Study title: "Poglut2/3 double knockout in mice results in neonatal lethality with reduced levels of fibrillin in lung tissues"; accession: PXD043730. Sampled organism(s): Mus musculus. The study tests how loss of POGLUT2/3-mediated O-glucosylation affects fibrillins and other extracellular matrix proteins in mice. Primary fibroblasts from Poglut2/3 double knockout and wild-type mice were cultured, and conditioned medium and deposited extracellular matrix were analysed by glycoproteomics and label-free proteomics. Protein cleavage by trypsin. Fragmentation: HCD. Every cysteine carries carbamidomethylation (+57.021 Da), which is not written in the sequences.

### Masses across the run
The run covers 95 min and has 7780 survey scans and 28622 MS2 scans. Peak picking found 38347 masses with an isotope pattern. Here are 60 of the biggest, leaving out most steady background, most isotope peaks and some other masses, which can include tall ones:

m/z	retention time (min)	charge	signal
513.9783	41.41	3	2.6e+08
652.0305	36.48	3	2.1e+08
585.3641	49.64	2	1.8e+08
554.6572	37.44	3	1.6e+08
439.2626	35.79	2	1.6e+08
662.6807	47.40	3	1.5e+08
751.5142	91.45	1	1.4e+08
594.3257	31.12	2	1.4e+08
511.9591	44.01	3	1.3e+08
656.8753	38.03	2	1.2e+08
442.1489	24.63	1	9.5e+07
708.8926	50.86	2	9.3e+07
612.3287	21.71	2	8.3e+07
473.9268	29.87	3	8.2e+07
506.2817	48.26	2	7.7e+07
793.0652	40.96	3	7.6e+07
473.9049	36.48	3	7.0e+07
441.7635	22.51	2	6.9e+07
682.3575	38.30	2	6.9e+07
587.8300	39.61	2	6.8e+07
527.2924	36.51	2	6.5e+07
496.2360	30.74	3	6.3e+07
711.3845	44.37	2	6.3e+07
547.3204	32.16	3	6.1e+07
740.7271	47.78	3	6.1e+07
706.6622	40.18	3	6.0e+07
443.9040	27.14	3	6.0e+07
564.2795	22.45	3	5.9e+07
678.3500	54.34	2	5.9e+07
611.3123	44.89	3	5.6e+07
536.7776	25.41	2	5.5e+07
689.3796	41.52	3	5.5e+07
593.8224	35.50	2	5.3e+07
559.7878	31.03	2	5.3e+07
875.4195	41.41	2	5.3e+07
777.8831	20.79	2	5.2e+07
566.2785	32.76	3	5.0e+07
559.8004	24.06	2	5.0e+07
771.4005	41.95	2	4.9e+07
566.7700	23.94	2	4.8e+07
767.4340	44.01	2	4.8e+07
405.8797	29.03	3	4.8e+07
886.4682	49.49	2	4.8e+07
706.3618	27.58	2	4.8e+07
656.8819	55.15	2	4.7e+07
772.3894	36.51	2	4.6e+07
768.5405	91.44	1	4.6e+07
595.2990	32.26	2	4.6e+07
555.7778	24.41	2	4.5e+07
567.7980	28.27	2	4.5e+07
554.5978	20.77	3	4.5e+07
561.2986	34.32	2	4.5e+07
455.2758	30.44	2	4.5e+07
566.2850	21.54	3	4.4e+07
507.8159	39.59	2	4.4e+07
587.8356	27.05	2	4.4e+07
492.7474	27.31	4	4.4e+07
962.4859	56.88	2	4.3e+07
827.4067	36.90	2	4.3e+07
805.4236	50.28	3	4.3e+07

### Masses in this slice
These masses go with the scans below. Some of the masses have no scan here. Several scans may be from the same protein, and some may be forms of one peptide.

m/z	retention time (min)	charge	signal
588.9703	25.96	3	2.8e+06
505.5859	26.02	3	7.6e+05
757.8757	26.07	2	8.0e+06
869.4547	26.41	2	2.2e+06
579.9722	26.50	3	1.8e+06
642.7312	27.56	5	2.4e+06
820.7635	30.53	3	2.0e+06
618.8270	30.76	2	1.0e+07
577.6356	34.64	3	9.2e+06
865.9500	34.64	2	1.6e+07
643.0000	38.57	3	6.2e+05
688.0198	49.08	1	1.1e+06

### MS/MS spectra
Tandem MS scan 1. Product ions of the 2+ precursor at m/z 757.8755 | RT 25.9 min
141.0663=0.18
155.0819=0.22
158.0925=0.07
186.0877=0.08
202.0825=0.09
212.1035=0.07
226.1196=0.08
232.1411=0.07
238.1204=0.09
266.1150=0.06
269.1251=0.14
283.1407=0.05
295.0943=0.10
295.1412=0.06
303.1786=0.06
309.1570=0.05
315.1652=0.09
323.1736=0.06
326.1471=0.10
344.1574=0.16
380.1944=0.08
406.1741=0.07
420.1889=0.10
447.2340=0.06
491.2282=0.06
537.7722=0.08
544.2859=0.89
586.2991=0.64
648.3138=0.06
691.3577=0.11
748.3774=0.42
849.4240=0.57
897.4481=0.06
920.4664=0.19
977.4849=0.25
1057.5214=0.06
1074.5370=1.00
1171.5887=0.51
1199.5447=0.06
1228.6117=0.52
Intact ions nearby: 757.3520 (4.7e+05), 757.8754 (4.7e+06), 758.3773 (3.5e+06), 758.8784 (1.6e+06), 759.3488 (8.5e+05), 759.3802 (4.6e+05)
Possible identities:
1. GTQGPPGATGFPGSAGR, probability 0.99
Peak assignments:
| m/z | ion |
|---|---|
| 1074.5370 | y12 |
| 544.2859 | y6 |
| 586.2991 | y13(2+) |
| 849.4240 | y9 |
| 1228.6117 | y14 |
| 1171.5887 | y13 |
| 748.3774 | y8 |
| 977.4849 | y11 |
| 155.0819 | GP internal |
| 920.4664 | y10 |
| 141.0663 | b2-H2O |
| 344.1574 | b4 |
| 269.1251 | b3-H2O |
| 691.3577 | y7 |
| 326.1471 | b4-H2O |
| 186.0877 | QG internal |
| 380.1944 | QGPP internal |
| 537.7722 | y12(2+) |
| 226.1196 | PGA internal |
| 158.0925 | y1-NH3 |
| 232.1411 | y2 |
| 303.1786 | y3 |
| 323.1736 | PPGA internal |
| 447.2340 | y5 |
| 648.3138 | b8-H2O |
| 283.1407 | QGP internal |
| 309.1570 | GPPG internal |

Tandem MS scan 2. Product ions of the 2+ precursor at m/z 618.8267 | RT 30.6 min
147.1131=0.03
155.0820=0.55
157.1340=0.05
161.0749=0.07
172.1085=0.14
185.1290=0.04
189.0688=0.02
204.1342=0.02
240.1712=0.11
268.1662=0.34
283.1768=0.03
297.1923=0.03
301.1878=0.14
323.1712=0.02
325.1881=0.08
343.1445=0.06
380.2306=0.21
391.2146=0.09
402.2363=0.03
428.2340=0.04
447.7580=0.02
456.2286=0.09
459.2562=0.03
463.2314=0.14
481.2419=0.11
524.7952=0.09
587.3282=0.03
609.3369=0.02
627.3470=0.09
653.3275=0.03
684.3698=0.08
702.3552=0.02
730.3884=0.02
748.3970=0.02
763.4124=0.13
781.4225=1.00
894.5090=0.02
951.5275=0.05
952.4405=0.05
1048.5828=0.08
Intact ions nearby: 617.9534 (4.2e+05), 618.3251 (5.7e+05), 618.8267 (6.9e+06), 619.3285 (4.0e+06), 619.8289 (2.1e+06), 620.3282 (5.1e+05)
Possible identities:
1. GMPGLPGPAGTPGK, probability 0.99
Peak assignments:
| m/z | ion |
|---|---|
| 781.4225 | y9 |
| 155.0820 | PG internal |
| 268.1662 | PGL internal |
| 301.1878 | y3 |
| 763.4124 | y9-H2O |
| 481.2419 | PGPAGT internal |
| 456.2286 | b5 |
| 524.7952 | y12(2+) |
| 391.2146 | y9(2+) |
| 627.3470 | y7 |
| 684.3698 | y8 |
| 325.1881 | GLPG internal |
| 1048.5828 | y12 |
| 161.0749 | a2 |
| 343.1445 | b4 |
| 951.5275 | y11 |
| 428.2340 | a5 |
| 459.2562 | y5 |
| 283.1768 | y3-H2O |
| 147.1131 | y1 |
| 402.2363 | y4 |
| 323.1712 | PGPA internal |
| 894.5090 | y10 |
| 609.3369 | y7-H2O |
| 204.1342 | y2 |
| 447.7580 | y10(2+) |
| 189.0688 | b2 |

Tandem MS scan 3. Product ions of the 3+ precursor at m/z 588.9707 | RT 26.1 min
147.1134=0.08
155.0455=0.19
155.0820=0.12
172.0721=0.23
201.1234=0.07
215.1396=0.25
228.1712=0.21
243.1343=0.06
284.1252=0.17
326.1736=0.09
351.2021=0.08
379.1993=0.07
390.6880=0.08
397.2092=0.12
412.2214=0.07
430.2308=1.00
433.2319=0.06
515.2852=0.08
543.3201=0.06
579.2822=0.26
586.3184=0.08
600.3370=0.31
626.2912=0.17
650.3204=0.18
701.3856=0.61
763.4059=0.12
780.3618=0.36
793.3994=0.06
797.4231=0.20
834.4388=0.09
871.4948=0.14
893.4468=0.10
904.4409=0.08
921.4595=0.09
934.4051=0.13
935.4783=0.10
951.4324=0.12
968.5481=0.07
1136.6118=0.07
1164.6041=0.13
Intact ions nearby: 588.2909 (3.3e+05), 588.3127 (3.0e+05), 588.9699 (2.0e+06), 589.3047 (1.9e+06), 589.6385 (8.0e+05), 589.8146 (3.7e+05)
Possible identities:
1. GNPGERGEPGITGLPGEK, probability 0.99
Peak assignments:
| m/z | ion |
|---|---|
| 430.2308 | y4 |
| 701.3856 | y7 |
| 600.3370 | y6 |
| 215.1396 | IT internal |
| 172.0721 | b2 |
| 797.4231 | y16(2+) |
| 155.0455 | b2-NH3 |
| 626.2912 | PGERGE internal |
| 284.1252 | PGE internal |
| 871.4948 | y9 |
| 934.4051 | b10-NH3 |
| 397.2092 | EPGI internal |
| 155.0820 | PG internal |
| 951.4324 | b10 |
| 147.1134 | y1 |
| 351.2021 | y7(2+) |
| 412.2214 | y4-H2O |
| 968.5481 | y10 |
| 1136.6118 | y12-H2O |
| 543.3201 | y5 |
Likely co-fragmented peptide: EITALAPSTM(ox)K, 2+, precursor 589.31. Ions: b2 243.1343, y5 579.2822, y6 650.3204, y7 763.4059, y8 834.4388

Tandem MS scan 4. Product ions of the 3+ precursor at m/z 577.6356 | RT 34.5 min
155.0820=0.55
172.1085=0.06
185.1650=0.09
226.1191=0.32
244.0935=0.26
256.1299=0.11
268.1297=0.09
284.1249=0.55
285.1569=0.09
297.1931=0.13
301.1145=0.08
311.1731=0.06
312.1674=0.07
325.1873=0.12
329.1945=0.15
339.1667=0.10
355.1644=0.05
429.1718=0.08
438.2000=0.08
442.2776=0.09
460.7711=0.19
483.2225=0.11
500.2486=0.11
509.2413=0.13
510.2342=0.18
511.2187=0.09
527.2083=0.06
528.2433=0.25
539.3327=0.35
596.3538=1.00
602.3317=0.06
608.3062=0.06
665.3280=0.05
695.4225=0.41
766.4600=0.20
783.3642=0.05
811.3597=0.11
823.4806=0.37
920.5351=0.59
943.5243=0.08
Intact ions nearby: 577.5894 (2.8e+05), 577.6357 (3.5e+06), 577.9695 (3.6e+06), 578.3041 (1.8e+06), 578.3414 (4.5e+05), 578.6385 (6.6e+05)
Possible identities:
1. AGDQGVPGEPGAVGPLGPR, probability 0.99
Peak assignments:
| m/z | ion |
|---|---|
| 596.3538 | y6 |
| 920.5351 | y10 |
| 155.0820 | PG internal |
| 284.1249 | PGE internal |
| 695.4225 | y7 |
| 823.4806 | y9 |
| 539.3327 | y5 |
| 226.1191 | PGA internal |
| 244.0935 | b3 |
| 528.2433 | b6 |
| 766.4600 | y8 |
| 460.7711 | y10(2+) |
| 510.2342 | b6-H2O |
| 329.1945 | y3 |
| 509.2413 | PGEPGA internal |
| 325.1873 | PGAV internal |
| 500.2486 | a6 |
| 811.3597 | b9 |
| 511.2187 | b6-NH3 |
| 285.1569 | QGV internal |
| 442.2776 | y4 |
| 301.1145 | GDQ internal |
| 438.2000 | PGEPG internal |
| 429.1718 | b5 |
| 312.1674 | y3-NH3 |
| 311.1731 | GVPG internal |
| 602.3317 | y13(2+) |
| 355.1644 | EPGA internal |
| 783.3642 | a9 |

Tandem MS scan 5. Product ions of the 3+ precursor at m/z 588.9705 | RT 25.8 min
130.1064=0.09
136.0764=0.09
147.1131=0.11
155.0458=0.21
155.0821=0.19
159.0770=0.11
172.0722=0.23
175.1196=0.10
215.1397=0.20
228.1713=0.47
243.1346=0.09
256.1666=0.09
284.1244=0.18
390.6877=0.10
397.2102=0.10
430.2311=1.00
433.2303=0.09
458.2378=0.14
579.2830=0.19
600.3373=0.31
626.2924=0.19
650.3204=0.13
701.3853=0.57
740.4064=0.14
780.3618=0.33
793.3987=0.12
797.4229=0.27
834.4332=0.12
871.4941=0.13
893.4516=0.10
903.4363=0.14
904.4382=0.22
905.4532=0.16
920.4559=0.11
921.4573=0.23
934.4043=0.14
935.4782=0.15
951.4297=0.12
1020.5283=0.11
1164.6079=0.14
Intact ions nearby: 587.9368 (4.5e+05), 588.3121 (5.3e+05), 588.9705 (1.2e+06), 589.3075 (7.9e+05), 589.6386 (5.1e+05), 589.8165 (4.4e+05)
Same precursor as scan 3 and at about the same time. Shared peaks include scan 3's b2, b10, y1, y4, y6, y7, y9 and y16(2+).
Possible identities:
1. GNPGERGEPGITGLPGEK, probability 0.90
Peak assignments:
| m/z | ion |
|---|---|
| 430.2311 | y4 |
| 701.3853 | y7 |
| 600.3373 | y6 |
| 797.4229 | y16(2+) |
| 172.0722 | b2 |
| 155.0458 | b2-NH3 |
| 215.1397 | IT internal |
| 626.2924 | PGERGE internal |
| 155.0821 | PG internal |
| 284.1244 | PGE internal |
| 934.4043 | b10-NH3 |
| 871.4941 | y9 |
| 951.4297 | b10 |
| 147.1131 | y1 |
| 159.0770 | TG internal |
| 397.2102 | EPGI internal |

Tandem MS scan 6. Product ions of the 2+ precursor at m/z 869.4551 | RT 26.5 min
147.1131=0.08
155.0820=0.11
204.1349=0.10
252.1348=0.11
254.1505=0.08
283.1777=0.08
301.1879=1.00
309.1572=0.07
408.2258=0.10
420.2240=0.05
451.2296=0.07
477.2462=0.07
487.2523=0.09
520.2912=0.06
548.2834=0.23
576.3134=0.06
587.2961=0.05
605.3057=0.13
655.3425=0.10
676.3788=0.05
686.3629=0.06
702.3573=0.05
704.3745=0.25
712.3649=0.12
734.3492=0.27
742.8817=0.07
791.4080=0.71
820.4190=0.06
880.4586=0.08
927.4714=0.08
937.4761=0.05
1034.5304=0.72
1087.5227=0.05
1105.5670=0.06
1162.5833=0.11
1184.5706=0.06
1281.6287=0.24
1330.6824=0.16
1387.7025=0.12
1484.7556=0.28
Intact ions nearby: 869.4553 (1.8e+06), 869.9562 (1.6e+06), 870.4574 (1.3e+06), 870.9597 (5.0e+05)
Possible identities:
1. VGPPGPAGAPGPAGPAGEPGK, probability 0.99
Peak assignments:
| m/z | ion |
|---|---|
| 301.1879 | y3 |
| 1034.5304 | y12 |
| 791.4080 | y19(2+) |
| 1484.7556 | y18 |
| 704.3745 | b9 |
| 1330.6824 | y16 |
| 1387.7025 | y17 |
| 712.3649 | y8 |
| 1162.5833 | y14 |
| 252.1348 | GPP internal |
| 155.0820 | GP internal |
| 204.1349 | y2 |
| 408.2258 | b5 |
| 655.3425 | y7 |
| 487.2523 | y5 |
| 147.1131 | y1 |
| 880.4586 | y10 |
| 254.1505 | b3 |
| 283.1777 | y3-H2O |
| 309.1572 | GPPG internal |
| 477.2462 | PPGPAG internal |
| 451.2296 | PGPAGA internal |
| 742.8817 | y18(2+) |
| 686.3629 | b9-H2O |
| 1105.5670 | y13 |
| 576.3134 | b7 |
| 937.4761 | y11 |
| 420.2240 | PPGPA internal |
| 676.3788 | a9 |

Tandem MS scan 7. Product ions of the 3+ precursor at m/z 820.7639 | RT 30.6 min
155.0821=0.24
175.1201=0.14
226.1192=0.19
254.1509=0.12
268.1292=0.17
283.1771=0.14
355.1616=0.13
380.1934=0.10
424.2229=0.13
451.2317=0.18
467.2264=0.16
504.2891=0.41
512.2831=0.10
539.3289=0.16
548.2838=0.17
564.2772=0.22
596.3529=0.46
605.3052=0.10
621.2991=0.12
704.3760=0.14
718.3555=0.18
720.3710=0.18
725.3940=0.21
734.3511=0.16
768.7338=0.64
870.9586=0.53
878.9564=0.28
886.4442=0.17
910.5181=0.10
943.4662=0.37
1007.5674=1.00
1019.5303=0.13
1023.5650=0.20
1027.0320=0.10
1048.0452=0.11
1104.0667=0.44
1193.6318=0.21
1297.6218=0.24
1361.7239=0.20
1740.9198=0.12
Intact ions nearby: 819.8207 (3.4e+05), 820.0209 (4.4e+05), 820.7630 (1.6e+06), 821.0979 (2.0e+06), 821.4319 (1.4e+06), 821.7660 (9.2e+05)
Possible identities:
1. VGPP(ox)GPAGAPGPAGPAGEPGKEGPPGLR, probability 0.20
2. VGPPGPAGAP(ox)GPAGPAGEPGKEGPPGLR, probability 0.05
3. VGPPGP(ox)AGAPGPAGPAGEPGKEGPPGLR, probability 0.05
The peaks do not settle the modification site.
Peak assignments, taking the likeliest candidate:
| m/z | ion |
|---|---|
| 1007.5674 | y10 |
| 768.7338 | y26(3+) |
| 870.9586 | y19(2+) |
| 596.3529 | y6 |
| 1104.0667 | y25(2+) |
| 504.2891 | y10(2+) |
| 155.0821 | GP internal |
| 725.3940 | y7 |
| 1193.6318 | y12 |
| 1361.7239 | y14 |
| 226.1192 | GPA internal |
| 451.2317 | PAGAPG internal |
| 720.3710 | b9 |
| 268.1292 | GPP(ox) internal |
| 539.3289 | y5 |
| 467.2264 | P(ox)GPAGA internal |
| 283.1771 | PGK internal |
| 175.1201 | y1 |
| 424.2229 | b5 |
| 355.1616 | PAGE internal |
| 1740.9198 | y19 |
| 254.1509 | b3 |
| 910.5181 | y9 |
| 380.1934 | PGPAG internal |

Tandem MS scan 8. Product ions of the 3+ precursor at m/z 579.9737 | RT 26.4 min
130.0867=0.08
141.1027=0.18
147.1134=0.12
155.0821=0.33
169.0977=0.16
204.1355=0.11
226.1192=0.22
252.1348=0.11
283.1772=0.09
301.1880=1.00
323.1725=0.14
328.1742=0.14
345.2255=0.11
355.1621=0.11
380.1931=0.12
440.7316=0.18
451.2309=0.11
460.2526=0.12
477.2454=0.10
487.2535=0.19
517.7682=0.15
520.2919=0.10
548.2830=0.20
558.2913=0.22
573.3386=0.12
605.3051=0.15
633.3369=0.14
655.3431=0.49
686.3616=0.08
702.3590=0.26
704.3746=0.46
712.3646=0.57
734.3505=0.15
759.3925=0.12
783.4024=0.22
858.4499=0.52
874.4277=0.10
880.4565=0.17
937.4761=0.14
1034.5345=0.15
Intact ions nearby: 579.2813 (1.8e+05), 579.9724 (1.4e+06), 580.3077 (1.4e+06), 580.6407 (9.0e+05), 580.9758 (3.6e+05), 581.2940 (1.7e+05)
Same neutral mass as scan 6, at another charge and at about the same time. The peaks in common include that scan's y2, y3, y5, y7, y8, y10, y11 and y12.
Possible identities:
1. VGPPGPAGAPGPAGPAGEPGK, probability 0.99
Peak assignments:
| m/z | ion |
|---|---|
| 301.1880 | y3 |
| 712.3646 | y8 |
| 858.4499 | b11 |
| 655.3431 | y7 |
| 704.3746 | b9 |
| 155.0821 | GP internal |
| 783.4024 | y9 |
| 558.2913 | y6 |
| 226.1192 | GPA internal |
| 487.2535 | y5 |
| 440.7316 | y10(2+) |
| 141.1027 | PA-CO internal |
| 880.4565 | y10 |
| 169.0977 | PA internal |
| 517.7682 | y12(2+) |
| 1034.5345 | y12 |
| 633.3369 | b8 |
| 323.1725 | PGPA internal |
| 328.1742 | y7(2+) |
| 937.4761 | y11 |
| 147.1134 | y1 |
| 380.1931 | PGPAG internal |
| 252.1348 | GPP internal |
| 451.2309 | PGPAGA internal |
| 355.1621 | PAGE internal |
| 204.1355 | y2 |
| 477.2454 | PPGPAG internal |
| 283.1772 | y3-H2O |
| 686.3616 | b9-H2O |
| 130.0867 | y1-NH3 |

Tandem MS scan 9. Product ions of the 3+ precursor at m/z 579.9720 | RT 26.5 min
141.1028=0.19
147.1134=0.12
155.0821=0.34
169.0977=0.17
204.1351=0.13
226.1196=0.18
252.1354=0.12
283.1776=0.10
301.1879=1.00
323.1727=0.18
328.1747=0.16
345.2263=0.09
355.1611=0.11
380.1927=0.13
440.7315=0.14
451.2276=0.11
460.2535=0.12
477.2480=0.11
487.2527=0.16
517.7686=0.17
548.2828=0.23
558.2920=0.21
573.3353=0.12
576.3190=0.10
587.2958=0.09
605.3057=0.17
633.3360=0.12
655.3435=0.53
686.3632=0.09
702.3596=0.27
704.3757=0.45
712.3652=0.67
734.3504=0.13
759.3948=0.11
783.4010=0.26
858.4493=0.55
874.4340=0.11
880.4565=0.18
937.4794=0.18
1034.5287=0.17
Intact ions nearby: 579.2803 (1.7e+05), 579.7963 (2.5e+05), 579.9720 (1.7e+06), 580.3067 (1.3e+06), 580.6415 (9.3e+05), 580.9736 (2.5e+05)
Same neutral mass as scan 6, in a different charge state and at about the same time. Recurring here: that scan's y2, y3, y5, y7, y8, y10, y11 and y12.
Possible identities:
1. VGPPGPAGAPGPAGPAGEPGK, probability 0.99
Peak assignments:
| m/z | ion |
|---|---|
| 301.1879 | y3 |
| 712.3652 | y8 |
| 858.4493 | b11 |
| 655.3435 | y7 |
| 704.3757 | b9 |
| 155.0821 | GP internal |
| 783.4010 | y9 |
| 558.2920 | y6 |
| 141.1028 | PA-CO internal |
| 937.4794 | y11 |
| 880.4565 | y10 |
| 226.1196 | GPA internal |
| 323.1727 | PGPA internal |
| 517.7686 | y12(2+) |
| 1034.5287 | y12 |
| 169.0977 | PA internal |
| 487.2527 | y5 |
| 328.1747 | y7(2+) |
| 440.7315 | y10(2+) |
| 380.1927 | PGPAG internal |
| 204.1351 | y2 |
| 252.1354 | GPP internal |
| 147.1134 | y1 |
| 633.3360 | b8 |
| 355.1611 | PAGE internal |
| 477.2480 | PPGPAG internal |
| 283.1776 | y3-H2O |
| 576.3190 | b7 |
| 686.3632 | b9-H2O |

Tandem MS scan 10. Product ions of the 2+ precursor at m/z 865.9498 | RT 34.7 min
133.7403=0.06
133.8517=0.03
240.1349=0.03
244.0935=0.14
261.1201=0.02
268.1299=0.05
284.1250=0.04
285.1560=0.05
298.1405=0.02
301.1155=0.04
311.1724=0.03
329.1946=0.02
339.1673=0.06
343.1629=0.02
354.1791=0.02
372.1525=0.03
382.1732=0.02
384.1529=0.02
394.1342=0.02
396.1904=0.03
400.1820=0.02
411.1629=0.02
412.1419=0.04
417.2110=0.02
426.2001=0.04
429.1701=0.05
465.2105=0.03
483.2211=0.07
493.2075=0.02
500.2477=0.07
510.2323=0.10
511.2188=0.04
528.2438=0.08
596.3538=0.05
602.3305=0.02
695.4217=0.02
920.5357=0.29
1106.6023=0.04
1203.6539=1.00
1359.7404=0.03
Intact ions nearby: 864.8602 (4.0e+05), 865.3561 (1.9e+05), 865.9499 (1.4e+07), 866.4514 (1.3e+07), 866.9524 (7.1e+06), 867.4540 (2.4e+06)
Same neutral mass as scan 4, at another charge and at about the same time. Shared peaks include scan 4's b3, b5, b6, y3, y6, y7, y10 and y13(2+).
Possible identities:
1. AGDQGVPGEPGAVGPLGPR, probability 0.99
Peak assignments:
| m/z | ion |
|---|---|
| 1203.6539 | y13 |
| 920.5357 | y10 |
| 244.0935 | b3 |
| 510.2323 | b6-H2O |
| 528.2438 | b6 |
| 500.2477 | a6 |
| 596.3538 | y6 |
| 285.1560 | QGV internal |
| 429.1701 | b5 |
| 284.1250 | PGE internal |
| 511.2188 | b6-NH3 |
| 301.1155 | GDQ internal |
| 1106.6023 | y12 |
| 311.1724 | GVPG internal |
| 1359.7404 | y15 |
| 372.1525 | b4 |
| 400.1820 | DQGV internal |
| 695.4217 | y7 |
| 602.3305 | y13(2+) |
| 411.1629 | b5-H2O |
| 329.1946 | y3 |

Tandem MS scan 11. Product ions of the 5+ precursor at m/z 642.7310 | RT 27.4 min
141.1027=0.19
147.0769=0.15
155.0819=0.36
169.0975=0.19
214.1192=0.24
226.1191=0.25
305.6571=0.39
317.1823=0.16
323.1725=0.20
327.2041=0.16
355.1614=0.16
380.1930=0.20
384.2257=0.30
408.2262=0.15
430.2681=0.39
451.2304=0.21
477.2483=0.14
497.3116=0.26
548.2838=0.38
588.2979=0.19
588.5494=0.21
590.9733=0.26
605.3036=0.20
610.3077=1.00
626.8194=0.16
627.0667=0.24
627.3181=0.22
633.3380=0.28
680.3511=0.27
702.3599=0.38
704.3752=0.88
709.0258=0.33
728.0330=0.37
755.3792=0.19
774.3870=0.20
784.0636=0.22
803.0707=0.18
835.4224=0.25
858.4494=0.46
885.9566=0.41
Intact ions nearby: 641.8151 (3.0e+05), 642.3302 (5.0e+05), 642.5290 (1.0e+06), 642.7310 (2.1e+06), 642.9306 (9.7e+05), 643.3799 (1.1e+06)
Possible identities:
1. VGPPGPAGAPGPAGPAGEPGKEGPPGLRGDPGSHGR selected as M+2, probability 0.90
Peak assignments:
| m/z | ion |
|---|---|
| 610.3077 | y6 |
| 704.3752 | b9 |
| 858.4494 | b11 |
| 885.9566 | y18(2+) |
| 305.6571 | y6(2+) |
| 728.0330 | y23(3+) |
| 155.0819 | GP internal |
| 709.0258 | y22(3+) |
| 633.3380 | b8 |
| 680.3511 | y14(2+) |
| 590.9733 | y18(3+) |
| 226.1191 | GPA internal |
| 835.4224 | y27(3+) |
| 784.0636 | y25(3+) |
| 451.2304 | PGPAGA internal |
| 323.1725 | PGPA internal |
| 380.1930 | PGPAG internal |
| 169.0975 | PA internal |
| 141.1027 | PA-CO internal |
| 803.0707 | y26(3+) |
| 355.1614 | PAGE internal |
| 408.2262 | b5 |
| 477.2483 | PPGPAG internal |

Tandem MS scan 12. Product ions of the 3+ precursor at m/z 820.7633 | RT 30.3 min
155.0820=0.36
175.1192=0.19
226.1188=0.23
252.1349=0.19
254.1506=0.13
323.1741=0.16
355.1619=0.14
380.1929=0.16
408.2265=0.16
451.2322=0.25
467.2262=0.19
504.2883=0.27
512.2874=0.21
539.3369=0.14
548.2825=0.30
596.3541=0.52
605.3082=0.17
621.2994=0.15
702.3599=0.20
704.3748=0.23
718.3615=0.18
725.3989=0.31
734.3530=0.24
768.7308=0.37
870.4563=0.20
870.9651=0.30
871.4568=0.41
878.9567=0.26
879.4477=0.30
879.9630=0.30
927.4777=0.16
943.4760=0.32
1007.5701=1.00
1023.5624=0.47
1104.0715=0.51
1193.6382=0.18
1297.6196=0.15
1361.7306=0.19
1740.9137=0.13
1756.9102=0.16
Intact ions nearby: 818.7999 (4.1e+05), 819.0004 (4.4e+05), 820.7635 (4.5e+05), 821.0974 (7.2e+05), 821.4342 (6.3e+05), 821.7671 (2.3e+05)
Possible identities: not identified

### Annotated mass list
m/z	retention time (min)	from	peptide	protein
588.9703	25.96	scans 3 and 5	GNPGERGEPGITGLPGEK	Col5a2
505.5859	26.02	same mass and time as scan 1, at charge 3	GTQGPPGATGFPGSAGR	Col5a2
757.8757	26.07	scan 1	GTQGPPGATGFPGSAGR	Col5a2
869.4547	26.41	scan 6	VGPPGPAGAPGPAGPAGEPGK	Col5a2
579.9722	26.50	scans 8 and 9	VGPPGPAGAPGPAGPAGEPGK	Col5a2
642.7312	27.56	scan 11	VGPPGPAGAPGPAGPAGEPGKEGPPGLRGDPGSHGR selected as M+2	Col5a2
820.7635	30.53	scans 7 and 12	VGPP(ox)GPAGAPGPAGPAGEPGKEGPPGLR (only a guess)	Col5a2, if the peptide is right
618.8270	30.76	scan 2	GMPGLPGPAGTPGK	Col5a2
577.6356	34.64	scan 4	AGDQGVPGEPGAVGPLGPR	Col5a2
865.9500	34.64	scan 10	AGDQGVPGEPGAVGPLGPR	Col5a2
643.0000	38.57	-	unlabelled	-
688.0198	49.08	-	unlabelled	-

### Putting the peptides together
- Scans 1, 2, 3, 4, 5, 6, 8, 9, 10 and 11: 6 peptides of Collagen alpha-2(V) chain (Col5a2, Q3U962). These scans cover residues 690-708, 712-729, 898-950 and 1003-1016 of its 1497 residues. Scan 7 may belong here too.